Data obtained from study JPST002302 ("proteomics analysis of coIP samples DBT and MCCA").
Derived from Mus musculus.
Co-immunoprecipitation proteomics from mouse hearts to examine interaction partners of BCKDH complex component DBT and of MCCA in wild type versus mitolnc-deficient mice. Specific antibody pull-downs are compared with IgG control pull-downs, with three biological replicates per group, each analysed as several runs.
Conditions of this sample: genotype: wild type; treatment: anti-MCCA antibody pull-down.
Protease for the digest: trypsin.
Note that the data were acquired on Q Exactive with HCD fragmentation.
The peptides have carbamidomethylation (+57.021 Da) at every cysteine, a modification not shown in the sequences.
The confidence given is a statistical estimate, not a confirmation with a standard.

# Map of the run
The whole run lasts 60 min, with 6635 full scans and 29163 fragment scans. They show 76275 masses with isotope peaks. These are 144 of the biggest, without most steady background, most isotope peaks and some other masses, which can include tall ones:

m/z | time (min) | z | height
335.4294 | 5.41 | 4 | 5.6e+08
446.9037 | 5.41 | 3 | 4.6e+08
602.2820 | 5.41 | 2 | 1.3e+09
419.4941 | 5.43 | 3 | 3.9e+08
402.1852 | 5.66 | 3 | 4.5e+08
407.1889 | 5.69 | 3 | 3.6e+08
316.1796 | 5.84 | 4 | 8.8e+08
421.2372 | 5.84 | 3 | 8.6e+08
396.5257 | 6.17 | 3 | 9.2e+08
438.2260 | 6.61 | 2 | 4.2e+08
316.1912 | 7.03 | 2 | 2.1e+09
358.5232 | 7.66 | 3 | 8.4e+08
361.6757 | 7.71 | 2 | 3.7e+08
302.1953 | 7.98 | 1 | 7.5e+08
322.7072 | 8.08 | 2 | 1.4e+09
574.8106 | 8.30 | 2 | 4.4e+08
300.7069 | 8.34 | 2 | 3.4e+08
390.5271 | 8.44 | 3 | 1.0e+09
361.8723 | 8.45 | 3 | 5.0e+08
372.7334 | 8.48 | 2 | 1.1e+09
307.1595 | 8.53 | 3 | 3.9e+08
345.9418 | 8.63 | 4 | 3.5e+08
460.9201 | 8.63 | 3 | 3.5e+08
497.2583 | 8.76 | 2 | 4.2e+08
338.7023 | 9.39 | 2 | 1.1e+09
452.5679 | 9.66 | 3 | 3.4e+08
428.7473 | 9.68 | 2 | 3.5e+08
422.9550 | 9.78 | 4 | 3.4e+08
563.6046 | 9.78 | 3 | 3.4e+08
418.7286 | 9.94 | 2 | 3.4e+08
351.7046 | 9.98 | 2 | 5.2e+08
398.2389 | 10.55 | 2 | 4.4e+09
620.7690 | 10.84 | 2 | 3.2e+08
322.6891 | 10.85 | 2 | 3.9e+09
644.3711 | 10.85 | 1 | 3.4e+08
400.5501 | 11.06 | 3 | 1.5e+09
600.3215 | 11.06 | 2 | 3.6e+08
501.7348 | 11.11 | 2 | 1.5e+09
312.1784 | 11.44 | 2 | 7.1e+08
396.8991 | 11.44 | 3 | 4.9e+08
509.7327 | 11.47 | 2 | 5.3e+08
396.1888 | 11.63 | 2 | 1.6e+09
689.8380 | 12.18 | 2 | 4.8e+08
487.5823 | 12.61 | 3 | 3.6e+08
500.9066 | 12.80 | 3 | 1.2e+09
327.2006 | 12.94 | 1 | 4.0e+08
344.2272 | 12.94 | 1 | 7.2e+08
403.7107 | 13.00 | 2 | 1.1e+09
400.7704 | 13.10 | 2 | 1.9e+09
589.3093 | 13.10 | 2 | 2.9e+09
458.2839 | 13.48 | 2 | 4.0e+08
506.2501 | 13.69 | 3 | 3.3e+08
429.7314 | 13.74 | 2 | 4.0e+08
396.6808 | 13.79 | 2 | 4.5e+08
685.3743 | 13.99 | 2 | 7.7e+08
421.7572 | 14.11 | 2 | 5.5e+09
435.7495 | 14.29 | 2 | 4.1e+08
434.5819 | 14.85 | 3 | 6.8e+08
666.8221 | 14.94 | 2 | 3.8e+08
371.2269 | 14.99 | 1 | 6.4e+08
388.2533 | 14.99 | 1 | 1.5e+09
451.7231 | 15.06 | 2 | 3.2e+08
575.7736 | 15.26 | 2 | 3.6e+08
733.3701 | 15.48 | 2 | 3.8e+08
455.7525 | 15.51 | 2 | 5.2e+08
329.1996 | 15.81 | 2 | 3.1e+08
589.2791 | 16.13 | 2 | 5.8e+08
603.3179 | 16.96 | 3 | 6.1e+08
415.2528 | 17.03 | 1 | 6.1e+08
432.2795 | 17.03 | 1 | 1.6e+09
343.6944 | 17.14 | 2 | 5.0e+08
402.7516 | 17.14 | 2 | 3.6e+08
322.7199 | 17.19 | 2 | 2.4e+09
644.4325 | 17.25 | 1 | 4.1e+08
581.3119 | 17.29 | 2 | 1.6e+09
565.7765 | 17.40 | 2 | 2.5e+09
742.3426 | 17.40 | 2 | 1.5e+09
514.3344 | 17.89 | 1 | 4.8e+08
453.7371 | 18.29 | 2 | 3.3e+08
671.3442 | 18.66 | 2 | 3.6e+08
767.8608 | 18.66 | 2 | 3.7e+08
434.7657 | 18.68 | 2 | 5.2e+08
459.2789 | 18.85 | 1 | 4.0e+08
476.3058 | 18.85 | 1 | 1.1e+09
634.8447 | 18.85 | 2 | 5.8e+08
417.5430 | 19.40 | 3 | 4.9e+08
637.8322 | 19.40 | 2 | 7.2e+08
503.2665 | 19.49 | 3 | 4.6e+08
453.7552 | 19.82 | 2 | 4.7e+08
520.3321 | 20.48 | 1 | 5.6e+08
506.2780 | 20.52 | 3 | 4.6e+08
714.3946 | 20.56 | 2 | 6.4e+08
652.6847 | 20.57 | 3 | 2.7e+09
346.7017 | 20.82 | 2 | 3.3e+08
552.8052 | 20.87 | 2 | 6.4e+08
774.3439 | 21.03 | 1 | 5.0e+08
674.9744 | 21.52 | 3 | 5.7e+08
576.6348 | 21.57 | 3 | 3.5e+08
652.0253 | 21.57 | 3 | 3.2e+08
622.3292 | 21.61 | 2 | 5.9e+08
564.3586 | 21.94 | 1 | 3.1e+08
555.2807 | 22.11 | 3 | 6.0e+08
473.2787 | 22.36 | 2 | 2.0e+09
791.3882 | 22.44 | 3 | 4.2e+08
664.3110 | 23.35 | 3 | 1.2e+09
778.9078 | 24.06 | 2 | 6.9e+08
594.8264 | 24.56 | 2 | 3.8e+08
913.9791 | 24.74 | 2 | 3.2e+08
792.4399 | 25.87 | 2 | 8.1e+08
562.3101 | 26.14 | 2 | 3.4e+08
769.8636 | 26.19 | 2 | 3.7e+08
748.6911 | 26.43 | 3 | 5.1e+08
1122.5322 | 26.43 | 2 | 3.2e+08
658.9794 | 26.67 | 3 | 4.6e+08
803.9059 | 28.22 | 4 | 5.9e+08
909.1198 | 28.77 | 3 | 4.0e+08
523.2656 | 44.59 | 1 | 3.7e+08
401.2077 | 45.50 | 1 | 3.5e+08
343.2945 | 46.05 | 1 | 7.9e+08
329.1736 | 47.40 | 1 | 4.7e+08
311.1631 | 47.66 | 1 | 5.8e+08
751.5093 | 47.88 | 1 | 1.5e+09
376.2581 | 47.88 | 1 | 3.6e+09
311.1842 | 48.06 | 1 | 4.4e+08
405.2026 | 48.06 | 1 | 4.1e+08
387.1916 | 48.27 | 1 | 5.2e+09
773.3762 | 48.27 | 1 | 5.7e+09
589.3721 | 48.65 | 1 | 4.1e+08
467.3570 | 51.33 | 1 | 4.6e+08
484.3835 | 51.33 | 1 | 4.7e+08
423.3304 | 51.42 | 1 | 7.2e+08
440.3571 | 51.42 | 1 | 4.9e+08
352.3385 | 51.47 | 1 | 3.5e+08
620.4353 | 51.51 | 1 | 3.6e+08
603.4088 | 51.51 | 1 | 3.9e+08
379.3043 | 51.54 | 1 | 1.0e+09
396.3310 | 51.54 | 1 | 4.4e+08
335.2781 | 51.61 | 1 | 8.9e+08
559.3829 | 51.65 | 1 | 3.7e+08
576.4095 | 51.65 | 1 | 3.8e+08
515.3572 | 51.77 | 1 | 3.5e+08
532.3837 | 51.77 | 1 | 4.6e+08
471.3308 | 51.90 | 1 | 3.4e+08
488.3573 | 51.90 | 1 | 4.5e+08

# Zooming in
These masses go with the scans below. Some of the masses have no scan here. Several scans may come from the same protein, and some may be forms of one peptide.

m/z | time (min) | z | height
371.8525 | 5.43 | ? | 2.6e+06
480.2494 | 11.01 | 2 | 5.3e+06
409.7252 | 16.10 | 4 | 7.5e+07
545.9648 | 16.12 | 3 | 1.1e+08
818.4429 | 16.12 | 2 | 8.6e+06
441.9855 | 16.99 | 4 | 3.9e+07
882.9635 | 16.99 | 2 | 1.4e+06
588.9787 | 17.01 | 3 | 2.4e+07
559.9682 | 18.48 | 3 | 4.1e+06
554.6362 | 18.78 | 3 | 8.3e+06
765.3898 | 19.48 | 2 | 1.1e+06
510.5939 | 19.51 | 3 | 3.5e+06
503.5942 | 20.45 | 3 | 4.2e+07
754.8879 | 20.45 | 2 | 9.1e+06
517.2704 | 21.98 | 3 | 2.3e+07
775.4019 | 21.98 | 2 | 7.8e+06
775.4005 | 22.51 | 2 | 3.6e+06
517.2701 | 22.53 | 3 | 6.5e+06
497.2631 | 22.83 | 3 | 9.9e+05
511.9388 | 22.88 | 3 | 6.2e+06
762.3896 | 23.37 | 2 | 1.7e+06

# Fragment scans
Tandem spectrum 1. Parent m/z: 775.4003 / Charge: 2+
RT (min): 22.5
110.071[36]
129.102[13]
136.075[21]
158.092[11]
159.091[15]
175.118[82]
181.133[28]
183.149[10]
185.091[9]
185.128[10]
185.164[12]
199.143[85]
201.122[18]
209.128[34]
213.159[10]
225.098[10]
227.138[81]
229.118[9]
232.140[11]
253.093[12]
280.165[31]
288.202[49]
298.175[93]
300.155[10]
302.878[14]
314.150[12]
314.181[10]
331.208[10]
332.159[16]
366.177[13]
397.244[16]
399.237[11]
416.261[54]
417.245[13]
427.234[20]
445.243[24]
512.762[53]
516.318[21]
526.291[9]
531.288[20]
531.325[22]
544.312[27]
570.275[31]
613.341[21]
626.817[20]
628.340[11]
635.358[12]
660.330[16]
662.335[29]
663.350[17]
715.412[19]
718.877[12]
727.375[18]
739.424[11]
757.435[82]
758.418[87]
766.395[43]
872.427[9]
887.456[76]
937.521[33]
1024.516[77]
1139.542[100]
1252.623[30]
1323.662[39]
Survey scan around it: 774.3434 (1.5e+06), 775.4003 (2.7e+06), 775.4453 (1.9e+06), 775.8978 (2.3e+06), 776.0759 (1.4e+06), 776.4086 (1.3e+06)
Explained peaks:
y1	175.118
y2	288.202
y3	416.261
y4	531.288
y5	660.330
y7	887.456
y8	1024.516
y8 2+	512.762
y9	1139.542
y9 2+	570.275
y10	1252.623
y10 2+	626.817
y11	1323.662
y11 2+	662.335
y12 2+	718.877
b2	227.138
b3	298.175
b5	526.291
b6	663.350
y1-NH3	158.092
y3-NH3	399.237
b2-H2O	209.128
b3-H2O	280.165
b7-H2O	758.418
a2	199.143
parent-H2O 2+	766.395
internal LA	185.128
internal ID-CO	201.122
internal DH-CO	225.098
internal ID	229.118
internal DH	253.093
internal AID	300.155
internal IDH	366.177
imm(H)	110.071
Proposed peptides:
1. (ac)-ALAIDHLNEDQLR: 0.90

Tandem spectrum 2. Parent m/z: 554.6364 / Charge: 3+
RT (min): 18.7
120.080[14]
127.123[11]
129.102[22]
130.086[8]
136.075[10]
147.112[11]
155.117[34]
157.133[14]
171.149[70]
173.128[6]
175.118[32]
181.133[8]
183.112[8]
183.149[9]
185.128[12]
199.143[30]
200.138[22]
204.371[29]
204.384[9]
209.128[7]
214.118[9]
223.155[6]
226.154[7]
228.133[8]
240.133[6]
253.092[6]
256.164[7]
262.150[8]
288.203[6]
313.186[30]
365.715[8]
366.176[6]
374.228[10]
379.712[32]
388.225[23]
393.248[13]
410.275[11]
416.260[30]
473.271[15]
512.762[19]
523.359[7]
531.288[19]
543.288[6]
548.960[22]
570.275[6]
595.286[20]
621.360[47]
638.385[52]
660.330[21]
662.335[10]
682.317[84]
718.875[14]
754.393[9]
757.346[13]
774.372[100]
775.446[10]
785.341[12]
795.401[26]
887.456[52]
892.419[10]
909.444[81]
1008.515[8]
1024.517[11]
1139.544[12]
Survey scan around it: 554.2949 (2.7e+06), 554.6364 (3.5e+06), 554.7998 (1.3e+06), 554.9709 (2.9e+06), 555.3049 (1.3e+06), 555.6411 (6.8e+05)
Against scan 1, this peptide measures about 112.10 Da heavier. The peaks in common include that scan's y5, y7, y8, y8 2+, y9, y9 2+, y11 2+ and y12 2+. Moved by the same mass: that scan's b3 to 410.275 (b4 here), b5 to 638.385 (b6 here), b6 to 775.446 (b7 here).
Explained peaks:
y1	175.118
y2	288.203
y3	416.260
y4	531.288
y5	660.330
y6	774.372
y7	887.456
y8	1024.517
y8 2+	512.762
y9	1139.544
y9 2+	570.275
y11 2+	662.335
y12 2+	718.875
y13 2+	754.393
b1	155.117
b2	226.154
b4	410.275
b5	523.359
b6	638.385
b7	775.446
b7 2+	388.225
y6-NH3	757.346
b2-NH3	209.128
b4-NH3	393.248
b6-NH3	621.360
b7-NH3 2+	379.712
a1	127.123
parent-NH3 3+	548.960
internal AL-CO	157.133
internal AL	185.128
internal LN-CO	200.138
internal LN	228.133
internal DH	253.092
internal ALA	256.164
internal IDH	366.176
Proposed peptides:
1. (+26)-KALAIDHLNEDQLR: 0.90

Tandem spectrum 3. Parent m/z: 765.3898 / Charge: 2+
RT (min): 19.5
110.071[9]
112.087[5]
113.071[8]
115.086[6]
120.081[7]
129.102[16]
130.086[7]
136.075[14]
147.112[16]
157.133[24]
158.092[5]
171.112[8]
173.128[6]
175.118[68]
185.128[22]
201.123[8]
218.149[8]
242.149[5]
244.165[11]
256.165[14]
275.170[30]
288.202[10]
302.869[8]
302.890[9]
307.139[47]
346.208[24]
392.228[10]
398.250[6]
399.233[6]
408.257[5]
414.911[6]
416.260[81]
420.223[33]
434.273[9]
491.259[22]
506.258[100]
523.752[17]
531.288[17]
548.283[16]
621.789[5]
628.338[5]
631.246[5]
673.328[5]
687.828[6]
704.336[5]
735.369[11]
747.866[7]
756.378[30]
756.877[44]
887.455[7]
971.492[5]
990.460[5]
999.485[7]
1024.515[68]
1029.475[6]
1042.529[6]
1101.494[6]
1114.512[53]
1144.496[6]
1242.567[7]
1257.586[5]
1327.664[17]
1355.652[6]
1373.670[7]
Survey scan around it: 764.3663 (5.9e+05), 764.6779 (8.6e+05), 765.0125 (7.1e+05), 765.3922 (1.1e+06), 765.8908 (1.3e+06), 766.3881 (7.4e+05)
Compared with scan 1, the neutral mass is about 20.02 Da lighter. Recurring here: scan 1's y1, y2, y3, y4, y7 and y8. Shifted by that mass: that scan's b5 to 506.258.
Explained peaks:
y1	175.118
y2	288.202
y3	416.260
y4	531.288
y7	887.455
y8	1024.515
y11 2+	673.328
b2	185.128
b3	256.165
b5	506.258
b9	999.485
b10	1114.512
b11	1242.567
b11 2+	621.789
b12	1355.652
y1-NH3	158.092
y3-H2O	398.250
y3-NH3	399.233
y9-NH3	1144.496
y10-NH3	1257.586
a2	157.133
a9	971.492
a12	1327.664
parent-H2O 2+	756.378
parent-NH3 2+	756.877
internal QL	242.149
imm(H)	110.071
imm(R-NH3)	112.087
Proposed peptides:
1. ALAIDHLNEDQLR and a sodium ion in place of a proton (+21.982 Da), position not fixed by the fragments: 0.90

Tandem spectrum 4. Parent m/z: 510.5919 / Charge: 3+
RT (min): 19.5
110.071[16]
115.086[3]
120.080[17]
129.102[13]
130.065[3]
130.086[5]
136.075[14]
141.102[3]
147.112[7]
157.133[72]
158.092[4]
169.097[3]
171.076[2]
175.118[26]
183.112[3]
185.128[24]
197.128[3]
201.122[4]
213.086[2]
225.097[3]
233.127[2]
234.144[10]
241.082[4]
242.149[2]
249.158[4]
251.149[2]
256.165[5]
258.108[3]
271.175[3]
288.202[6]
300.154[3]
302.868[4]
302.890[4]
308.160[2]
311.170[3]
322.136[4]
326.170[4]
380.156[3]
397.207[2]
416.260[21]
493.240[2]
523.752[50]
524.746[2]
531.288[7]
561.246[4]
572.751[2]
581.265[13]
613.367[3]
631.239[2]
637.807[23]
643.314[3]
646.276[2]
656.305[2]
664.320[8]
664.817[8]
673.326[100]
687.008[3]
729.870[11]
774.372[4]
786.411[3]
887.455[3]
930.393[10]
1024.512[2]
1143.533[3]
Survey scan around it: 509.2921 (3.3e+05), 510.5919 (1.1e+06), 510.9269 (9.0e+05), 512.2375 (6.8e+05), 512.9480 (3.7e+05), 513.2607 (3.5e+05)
The same neutral mass as scan 3, in a different charge state and at about the same time. Recurring here: that scan's b3, y1, y2, y3, y4, y7, y8 and y11 2+.
Explained peaks:
y1	175.118
y2	288.202
y3	416.260
y4	531.288
y6	774.372
y7	887.455
y8	1024.512
y9 2+	581.265
y10 2+	637.807
y11 2+	673.326
y12 2+	729.870
b2	185.128
b3	256.165
b6	643.314
y1-NH3	158.092
y2-NH3	271.175
y9-NH3 2+	572.751
y11-H2O 2+	664.320
y11-NH3 2+	664.817
a2	157.133
internal QL	242.149
internal HL	251.149
internal AID(na)	322.136
imm(H)	110.071
Proposed peptides:
1. ALAIDHLNEDQLR plus a sodium ion in place of a proton (+21.982 Da), site not determined: 0.90

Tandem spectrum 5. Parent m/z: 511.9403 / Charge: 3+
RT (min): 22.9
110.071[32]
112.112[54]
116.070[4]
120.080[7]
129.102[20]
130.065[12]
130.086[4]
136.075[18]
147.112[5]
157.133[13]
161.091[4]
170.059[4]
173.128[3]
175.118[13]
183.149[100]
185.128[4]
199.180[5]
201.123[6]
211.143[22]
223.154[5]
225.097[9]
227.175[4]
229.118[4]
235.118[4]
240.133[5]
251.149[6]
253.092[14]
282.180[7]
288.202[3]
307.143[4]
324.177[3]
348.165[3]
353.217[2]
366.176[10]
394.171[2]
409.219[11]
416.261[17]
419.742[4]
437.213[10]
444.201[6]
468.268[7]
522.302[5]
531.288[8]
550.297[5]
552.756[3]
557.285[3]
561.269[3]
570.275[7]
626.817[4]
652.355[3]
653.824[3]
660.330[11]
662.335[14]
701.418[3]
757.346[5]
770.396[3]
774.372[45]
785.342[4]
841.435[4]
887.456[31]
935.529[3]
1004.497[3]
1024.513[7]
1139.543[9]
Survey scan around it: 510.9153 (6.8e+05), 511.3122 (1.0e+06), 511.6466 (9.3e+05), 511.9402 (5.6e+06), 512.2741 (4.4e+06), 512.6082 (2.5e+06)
Compared with scan 2, this peptide measures about 128.09 Da lighter. Recurring here: that scan's y4, y5, y6, y7, y8, y9, y9 2+ and y11 2+. Shifted by that mass, divided by the ion's charge: scan 2's b4 to 282.180 (b3 here), b7 2+ to 324.177 (b6 2+ here).
Explained peaks:
y1	175.118
y2	288.202
y3	416.261
y4	531.288
y5	660.330
y6	774.372
y7	887.456
y8	1024.513
y9	1139.543
y9 2+	570.275
y10 2+	626.817
y11 2+	662.335
b2	211.143
b3	282.180
b6 2+	324.177
y6-NH3	757.346
y9-H2O 2+	561.269
y11-NH3 2+	653.824
a2	183.149
internal LA-CO	157.133
internal LA	185.128
internal ID-CO	201.123
internal HL-CO	223.154
internal DH-CO	225.097
internal ID	229.118
internal HL	251.149
internal DH	253.092
internal IDH	366.176
internal AIDH	437.213
imm(H)	110.071
Proposed peptides:
1. (+26)-ALAIDHLNEDQLR: 0.80

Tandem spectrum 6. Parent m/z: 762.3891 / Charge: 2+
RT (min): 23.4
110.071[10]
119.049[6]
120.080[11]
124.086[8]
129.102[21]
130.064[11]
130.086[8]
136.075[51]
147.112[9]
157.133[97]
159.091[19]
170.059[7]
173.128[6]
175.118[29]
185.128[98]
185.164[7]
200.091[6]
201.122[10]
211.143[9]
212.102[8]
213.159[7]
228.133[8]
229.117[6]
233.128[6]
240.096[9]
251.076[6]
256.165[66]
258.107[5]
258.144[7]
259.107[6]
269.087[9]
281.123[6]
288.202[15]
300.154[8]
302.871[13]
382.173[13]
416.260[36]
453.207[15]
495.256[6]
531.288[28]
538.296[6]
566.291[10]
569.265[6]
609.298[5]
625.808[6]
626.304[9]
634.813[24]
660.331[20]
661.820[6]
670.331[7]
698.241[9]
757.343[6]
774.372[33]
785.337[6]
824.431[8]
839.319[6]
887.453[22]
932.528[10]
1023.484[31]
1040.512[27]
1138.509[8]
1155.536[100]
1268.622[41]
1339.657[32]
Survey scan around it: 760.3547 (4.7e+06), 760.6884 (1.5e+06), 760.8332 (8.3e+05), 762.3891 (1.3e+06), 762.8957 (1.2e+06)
Relative to scan 4, this peptide measures about 5.99 Da lighter. Shared peaks include scan 4's b2, b3, y1, y2, y3, y4, y6 and y7. Moved by the same mass, divided by the ion's charge: that scan's y10 2+ to 634.813, y11 2+ to 670.331.
Explained peaks:
y1	175.118
y2	288.202
y3	416.260
y4	531.288
y5	660.331
y6	774.372
y7	887.453
y8	1040.512
y9	1155.536
y10	1268.622
y10 2+	634.813
y11	1339.657
y11 2+	670.331
b2	185.128
b3	256.165
y6-NH3	757.343
y8-NH3	1023.484
y9-NH3	1138.509
y9-H2O 2+	569.265
y10-H2O 2+	625.808
y10-NH3 2+	626.304
y11-NH3 2+	661.820
a2	157.133
internal ID-CO	201.122
internal LN	228.133
internal ID	229.117
internal DH(ox)	269.087
internal AID	300.154
internal IDH(ox)	382.173
internal AIDH(ox)	453.207
internal IDH(ox)L	495.256
imm(H)	110.071
Proposed peptides:
1. ALAIDH(ox)LNEDQLR: 0.90

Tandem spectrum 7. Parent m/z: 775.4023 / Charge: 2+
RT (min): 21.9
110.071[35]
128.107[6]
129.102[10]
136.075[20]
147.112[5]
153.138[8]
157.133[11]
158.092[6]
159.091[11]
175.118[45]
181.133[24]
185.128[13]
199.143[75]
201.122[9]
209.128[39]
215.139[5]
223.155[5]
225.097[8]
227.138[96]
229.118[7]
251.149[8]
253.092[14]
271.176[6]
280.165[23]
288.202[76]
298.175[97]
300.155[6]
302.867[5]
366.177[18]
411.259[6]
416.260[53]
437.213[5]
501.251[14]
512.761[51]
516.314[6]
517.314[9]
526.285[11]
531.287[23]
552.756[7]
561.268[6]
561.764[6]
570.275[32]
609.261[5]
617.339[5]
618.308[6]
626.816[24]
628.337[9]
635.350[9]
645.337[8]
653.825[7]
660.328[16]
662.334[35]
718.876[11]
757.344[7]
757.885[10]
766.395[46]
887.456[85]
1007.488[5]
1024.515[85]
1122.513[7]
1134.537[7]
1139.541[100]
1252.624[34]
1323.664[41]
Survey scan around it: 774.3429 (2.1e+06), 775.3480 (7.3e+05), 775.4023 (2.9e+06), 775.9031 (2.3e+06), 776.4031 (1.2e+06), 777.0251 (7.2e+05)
The same precursor as scan 1. Recurring here: scan 1's y8 2+, y9, y9 2+, y10, y10 2+, y11, y11 2+ and y12 2+.
Explained peaks:
y1	175.118
y2	288.202
y3	416.260
y4	531.287
y5	660.328
y7	887.456
y8	1024.515
y8 2+	512.761
y9	1139.541
y9 2+	570.275
y10	1252.624
y10 2+	626.816
y11	1323.664
y11 2+	662.334
y12 2+	718.876
b2	227.138
b3	298.175
b4	411.259
b5	526.285
b10	1134.537
y1-NH3	158.092
y2-NH3	271.176
y6-NH3	757.344
y8-NH3	1007.488
y9-NH3	1122.513
y9-H2O 2+	561.268
y9-NH3 2+	561.764
y10-NH3 2+	618.308
y11-NH3 2+	653.825
b2-H2O	209.128
b3-H2O	280.165
b6-H2O	645.337
b9-H2O 2+	501.251
a2	199.143
parent-H2O 2+	766.395
internal LA-CO	157.133
internal LA	185.128
internal ID-CO	201.122
internal HL-CO	223.155
internal DH-CO	225.097
internal ID	229.118
internal HL	251.149
internal DH	253.092
internal AID	300.155
internal IDH	366.177
internal AIDH	437.213
imm(H)	110.071
Proposed peptides:
1. (ac)-ALAIDHLNEDQLR: 0.90

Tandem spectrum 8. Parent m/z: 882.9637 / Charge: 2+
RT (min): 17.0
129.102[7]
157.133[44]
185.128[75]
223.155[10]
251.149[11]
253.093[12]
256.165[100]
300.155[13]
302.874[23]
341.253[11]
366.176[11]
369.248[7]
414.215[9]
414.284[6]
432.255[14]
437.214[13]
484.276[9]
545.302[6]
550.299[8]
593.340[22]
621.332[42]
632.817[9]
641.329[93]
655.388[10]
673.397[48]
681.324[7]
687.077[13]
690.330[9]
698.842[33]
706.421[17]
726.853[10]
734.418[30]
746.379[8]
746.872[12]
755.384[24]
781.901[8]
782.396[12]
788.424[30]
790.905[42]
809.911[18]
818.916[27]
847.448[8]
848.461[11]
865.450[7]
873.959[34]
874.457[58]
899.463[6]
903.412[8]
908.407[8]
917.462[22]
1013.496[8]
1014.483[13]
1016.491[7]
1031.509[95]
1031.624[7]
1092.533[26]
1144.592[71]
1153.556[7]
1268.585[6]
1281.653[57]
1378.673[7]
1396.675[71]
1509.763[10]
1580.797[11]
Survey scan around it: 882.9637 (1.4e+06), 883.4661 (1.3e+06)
Compared with scan 3, this peptide measures about 235.15 Da heavier. Recurring here: that scan's b2 and b3. Shifted by that mass, divided by the ion's charge: scan 3's y11 2+ to 790.905 (y13 2+ here).
Explained peaks:
y3	432.255
y5	673.397
y6	788.424
y7	917.462
y8	1031.509
y9	1144.592
y10	1281.653
y10 2+	641.329
y11	1396.675
y11 2+	698.842
y12	1509.763
y12 2+	755.384
y13	1580.797
y13 2+	790.905
y14 2+	847.448
b2	185.128
b3	256.165
b4	369.248
b5	484.276
b6	621.332
b7	734.418
b8	848.461
b10	1092.533
b14 2+	809.911
y1-H2O	129.102
y5-H2O	655.388
y7-H2O	899.463
y8-H2O	1013.496
y8-NH3	1014.483
y10-NH3 2+	632.817
y11-H2O	1378.673
y11-NH3 2+	690.330
y12-H2O 2+	746.379
y12-NH3 2+	746.872
y13-H2O 2+	781.901
y13-NH3 2+	782.396
a2	157.133
a4	341.253
a6	593.340
a7	706.421
parent-H2O 2+	873.959
parent-NH3 2+	874.457
internal HL-CO	223.155
internal HL	251.149
internal DH	253.093
internal AID	300.155
internal IDH	366.176
internal AIDH	437.214
Proposed peptides:
1. ALAIDHLNEDQLREK: 0.99

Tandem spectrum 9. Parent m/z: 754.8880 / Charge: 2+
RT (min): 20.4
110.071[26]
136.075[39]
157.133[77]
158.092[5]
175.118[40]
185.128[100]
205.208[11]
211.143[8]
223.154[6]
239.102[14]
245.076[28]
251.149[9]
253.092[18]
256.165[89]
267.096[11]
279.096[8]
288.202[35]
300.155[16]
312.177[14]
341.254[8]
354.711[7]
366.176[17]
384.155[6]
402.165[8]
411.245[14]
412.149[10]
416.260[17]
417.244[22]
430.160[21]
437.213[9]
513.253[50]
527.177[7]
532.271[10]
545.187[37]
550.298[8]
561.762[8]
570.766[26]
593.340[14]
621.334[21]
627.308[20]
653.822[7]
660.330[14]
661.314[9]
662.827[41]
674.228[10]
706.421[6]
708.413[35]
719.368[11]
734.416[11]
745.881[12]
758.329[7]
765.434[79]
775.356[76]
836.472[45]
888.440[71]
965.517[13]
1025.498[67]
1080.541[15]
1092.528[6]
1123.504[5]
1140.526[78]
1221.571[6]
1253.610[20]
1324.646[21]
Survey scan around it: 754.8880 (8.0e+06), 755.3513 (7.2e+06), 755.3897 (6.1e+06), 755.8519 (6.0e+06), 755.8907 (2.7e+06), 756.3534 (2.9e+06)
Against scan 6, the neutral mass is about 15.00 Da lighter. Recurring here: scan 6's b2, b3, y1 and y2. Shifted by that mass, divided by the ion's charge: that scan's y8 to 1025.498, y9 to 1140.526, y10 to 1253.610, y10 2+ to 627.308, y11 to 1324.646.
Explained peaks:
y1	175.118
y2	288.202
y3	417.244
y4	532.271
y5	661.314
y6	775.356
y7	888.440
y8	1025.498
y8 2+	513.253
y9	1140.526
y9 2+	570.766
y10	1253.610
y10 2+	627.308
y11	1324.646
y11 2+	662.827
y12 2+	719.368
b2	185.128
b3	256.165
b6	621.334
b7	734.416
b10	1092.528
b11	1221.571
y1-NH3	158.092
y6-NH3	758.329
y9-NH3	1123.504
y9-H2O 2+	561.762
y11-H2O 2+	653.822
a2	157.133
a6	593.340
a7	706.421
parent-H2O 2+	745.881
internal HL-CO	223.154
internal ED	245.076
internal HL	251.149
internal DH	253.092
internal AID	300.155
internal IDH	366.176
internal AIDH	437.213
imm(H)	110.071
Proposed peptides:
1. ALAIDHLNEDQ(deam)LR: 0.98

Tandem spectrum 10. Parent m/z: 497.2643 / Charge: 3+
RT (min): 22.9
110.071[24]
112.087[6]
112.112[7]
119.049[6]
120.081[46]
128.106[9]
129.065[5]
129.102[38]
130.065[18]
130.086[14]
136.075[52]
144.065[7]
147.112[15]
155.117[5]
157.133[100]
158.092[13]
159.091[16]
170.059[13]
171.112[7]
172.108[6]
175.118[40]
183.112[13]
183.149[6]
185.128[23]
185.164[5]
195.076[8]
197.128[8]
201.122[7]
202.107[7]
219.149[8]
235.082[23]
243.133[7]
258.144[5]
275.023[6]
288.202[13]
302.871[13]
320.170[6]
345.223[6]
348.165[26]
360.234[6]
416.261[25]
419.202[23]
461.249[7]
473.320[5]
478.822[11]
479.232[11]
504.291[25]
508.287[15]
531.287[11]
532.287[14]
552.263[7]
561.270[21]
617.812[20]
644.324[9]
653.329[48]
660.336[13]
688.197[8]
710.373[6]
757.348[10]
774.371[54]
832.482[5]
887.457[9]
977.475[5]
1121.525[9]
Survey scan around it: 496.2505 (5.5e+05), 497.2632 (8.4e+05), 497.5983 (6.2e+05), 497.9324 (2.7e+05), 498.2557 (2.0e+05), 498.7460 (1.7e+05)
Against scan 9, this peptide measures about 18.99 Da lighter. The peaks in common include scan 9's b2, y1 and y2. Moved by the same mass, divided by the ion's charge: scan 9's y9 to 1121.525, y9 2+ to 561.270, y10 2+ to 617.812, y11 2+ to 653.329.
Explained peaks:
y1	175.118
y2	288.202
y3	416.261
y4	531.287
y5	660.336
y6	774.371
y7	887.457
y9	1121.525
y9 2+	561.270
y10 2+	617.812
y11 2+	653.329
b2	185.128
y1-NH3	158.092
y6-NH3	757.348
y9-H2O 2+	552.263
y11-H2O 2+	644.324
a2	157.133
internal D(-h2o)H	235.082
internal ID(-h2o)H	348.165
internal AID(-h2o)H	419.202
internal ID(-h2o)HL	461.249
imm(H)	110.071
imm(R-NH3)	112.087
Proposed peptides:
1. ALAID(-h2o)HLNEDQLR: 0.90

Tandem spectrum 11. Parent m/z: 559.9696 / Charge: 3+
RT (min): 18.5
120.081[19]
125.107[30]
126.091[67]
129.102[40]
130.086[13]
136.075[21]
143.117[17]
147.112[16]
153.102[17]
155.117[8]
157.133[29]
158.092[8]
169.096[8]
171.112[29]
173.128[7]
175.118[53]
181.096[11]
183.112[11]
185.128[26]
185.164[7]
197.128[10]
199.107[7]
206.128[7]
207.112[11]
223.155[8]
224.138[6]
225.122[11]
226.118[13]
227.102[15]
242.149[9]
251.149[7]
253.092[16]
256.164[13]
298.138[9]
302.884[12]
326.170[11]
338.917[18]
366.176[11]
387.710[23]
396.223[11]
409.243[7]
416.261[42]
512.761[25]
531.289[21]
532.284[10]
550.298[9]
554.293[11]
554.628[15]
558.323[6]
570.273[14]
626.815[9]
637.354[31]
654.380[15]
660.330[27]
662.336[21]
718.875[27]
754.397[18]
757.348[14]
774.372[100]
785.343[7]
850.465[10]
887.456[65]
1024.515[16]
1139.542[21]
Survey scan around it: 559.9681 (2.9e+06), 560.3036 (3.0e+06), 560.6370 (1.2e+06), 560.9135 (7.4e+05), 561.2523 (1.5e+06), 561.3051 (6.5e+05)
Against scan 7, this peptide measures about 128.10 Da heavier. Shared peaks include that scan's y7, y8, y8 2+, y9, y9 2+, y10 2+, y11 2+ and y12 2+. Shifted by that mass: that scan's b5 to 654.380 (b6 here).
Explained peaks:
y1	175.118
y3	416.261
y4	531.289
y5	660.330
y6	774.372
y7	887.456
y8	1024.515
y8 2+	512.761
y9	1139.542
y9 2+	570.273
y10 2+	626.815
y11 2+	662.336
y12 2+	718.875
y13 2+	754.397
b1	171.112
b2	242.149
b6	654.380
b7 2+	396.223
y1-NH3	158.092
y6-NH3	757.348
b2-H2O	224.138
b2-NH3	225.122
b4-NH3	409.243
b6-NH3	637.354
b7-NH3 2+	387.710
a1	143.117
parent-NH3 3+	554.293
internal AL-CO	157.133
internal AL	185.128
internal HL-CO	223.155
internal HL	251.149
internal DH	253.092
internal ALA	256.164
internal IDH	366.176
parent-NH3 3+ 13C	554.628
Proposed peptides:
1. (ac)-KALAIDHLNEDQLR: 0.90

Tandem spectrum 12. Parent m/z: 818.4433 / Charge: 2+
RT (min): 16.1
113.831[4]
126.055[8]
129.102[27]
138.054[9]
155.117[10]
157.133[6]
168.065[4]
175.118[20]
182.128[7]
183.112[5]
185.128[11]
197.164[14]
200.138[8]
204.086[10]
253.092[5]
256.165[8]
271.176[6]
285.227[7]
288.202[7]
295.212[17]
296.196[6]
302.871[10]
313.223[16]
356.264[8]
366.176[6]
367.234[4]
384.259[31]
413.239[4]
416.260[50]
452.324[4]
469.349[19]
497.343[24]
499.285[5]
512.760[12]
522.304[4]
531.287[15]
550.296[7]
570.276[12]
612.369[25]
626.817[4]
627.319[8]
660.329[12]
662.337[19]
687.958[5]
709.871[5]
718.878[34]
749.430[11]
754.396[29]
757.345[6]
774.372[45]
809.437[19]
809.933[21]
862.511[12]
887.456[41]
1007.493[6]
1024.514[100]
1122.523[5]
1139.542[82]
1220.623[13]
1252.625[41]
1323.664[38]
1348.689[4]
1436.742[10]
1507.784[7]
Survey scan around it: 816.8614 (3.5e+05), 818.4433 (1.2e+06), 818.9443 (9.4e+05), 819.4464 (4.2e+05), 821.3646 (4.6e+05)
Against scan 2, this peptide measures about 26.02 Da lighter. The peaks in common include scan 2's y7, y8, y8 2+, y9, y9 2+, y11 2+, y12 2+ and y13 2+. Moved by the same mass: that scan's b2 to 200.138, b4 to 384.259, b5 to 497.343, b6 to 612.369, b7 to 749.430.
Explained peaks:
y1	175.118
y2	288.202
y3	416.260
y4	531.287
y5	660.329
y6	774.372
y7	887.456
y8	1024.514
y8 2+	512.760
y9	1139.542
y9 2+	570.276
y10	1252.625
y10 2+	626.817
y11	1323.664
y11 2+	662.337
y12	1436.742
y12 2+	718.878
y13	1507.784
y13 2+	754.396
b2	200.138
b3	313.223
b4	384.259
b5	497.343
b6	612.369
b7	749.430
b8	862.511
b11	1220.623
b12	1348.689
y2-NH3	271.176
y6-NH3	757.345
y8-NH3	1007.493
y9-NH3	1122.523
y12-H2O 2+	709.871
b2-H2O	182.128
b2-NH3	183.112
b3-H2O	295.212
b3-NH3	296.196
b4-NH3	367.234
a3	285.227
a4	356.264
a5	469.349
parent-H2O 2+	809.437
parent-NH3 2+	809.933
internal AL-CO	157.133
internal AL	185.128
internal DH	253.092
internal ALA	256.165
internal IDH	366.176
internal LAID	413.239
Proposed peptides:
1. KALAIDHLNEDQLR: 0.99

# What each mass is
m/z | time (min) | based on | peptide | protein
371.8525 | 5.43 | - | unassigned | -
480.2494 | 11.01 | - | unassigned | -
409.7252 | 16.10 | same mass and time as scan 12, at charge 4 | KALAIDHLNEDQLR | Tnnt2
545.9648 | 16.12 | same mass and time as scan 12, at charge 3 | KALAIDHLNEDQLR | Tnnt2
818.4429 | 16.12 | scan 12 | KALAIDHLNEDQLR | Tnnt2
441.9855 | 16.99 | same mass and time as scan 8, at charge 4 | ALAIDHLNEDQLREK | Tnnt2
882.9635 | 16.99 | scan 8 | ALAIDHLNEDQLREK | Tnnt2
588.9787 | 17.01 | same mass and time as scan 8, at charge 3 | ALAIDHLNEDQLREK | Tnnt2
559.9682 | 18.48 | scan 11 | (ac)-KALAIDHLNEDQLR | Tnnt2
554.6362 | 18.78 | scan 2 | (+26)-KALAIDHLNEDQLR | Tnnt2
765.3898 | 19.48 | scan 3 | ALAIDHLNEDQLR with a sodium ion in place of a proton (+21.982 Da) (unlocalised) | Tnnt2
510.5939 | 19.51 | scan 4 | ALAIDHLNEDQLR + a sodium ion in place of a proton (+21.982 Da) (site open) | Tnnt2
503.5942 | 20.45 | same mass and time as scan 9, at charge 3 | ALAIDHLNEDQ(deam)LR | Tnnt2
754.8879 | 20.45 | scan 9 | ALAIDHLNEDQ(deam)LR | Tnnt2
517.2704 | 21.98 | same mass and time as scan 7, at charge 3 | (ac)-ALAIDHLNEDQLR | Tnnt2
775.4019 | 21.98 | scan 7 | (ac)-ALAIDHLNEDQLR | Tnnt2
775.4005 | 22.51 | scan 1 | (ac)-ALAIDHLNEDQLR | Tnnt2
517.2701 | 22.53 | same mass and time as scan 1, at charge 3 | (ac)-ALAIDHLNEDQLR | Tnnt2
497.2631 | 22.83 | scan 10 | ALAID(-h2o)HLNEDQLR | Tnnt2
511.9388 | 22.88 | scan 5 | (+26)-ALAIDHLNEDQLR (uncertain) | Tnnt2, if the peptide is right
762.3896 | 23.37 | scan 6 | ALAIDH(ox)LNEDQLR | Tnnt2

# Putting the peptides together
- Scans 1, 2, 3, 4, 6, 7, 8, 9, 10, 11 and 12: 3 peptides of Troponin T, cardiac muscle (Tnnt2, P50752). These scans cover residues 230-245 of its 301 residues. Scan 5 may belong here too.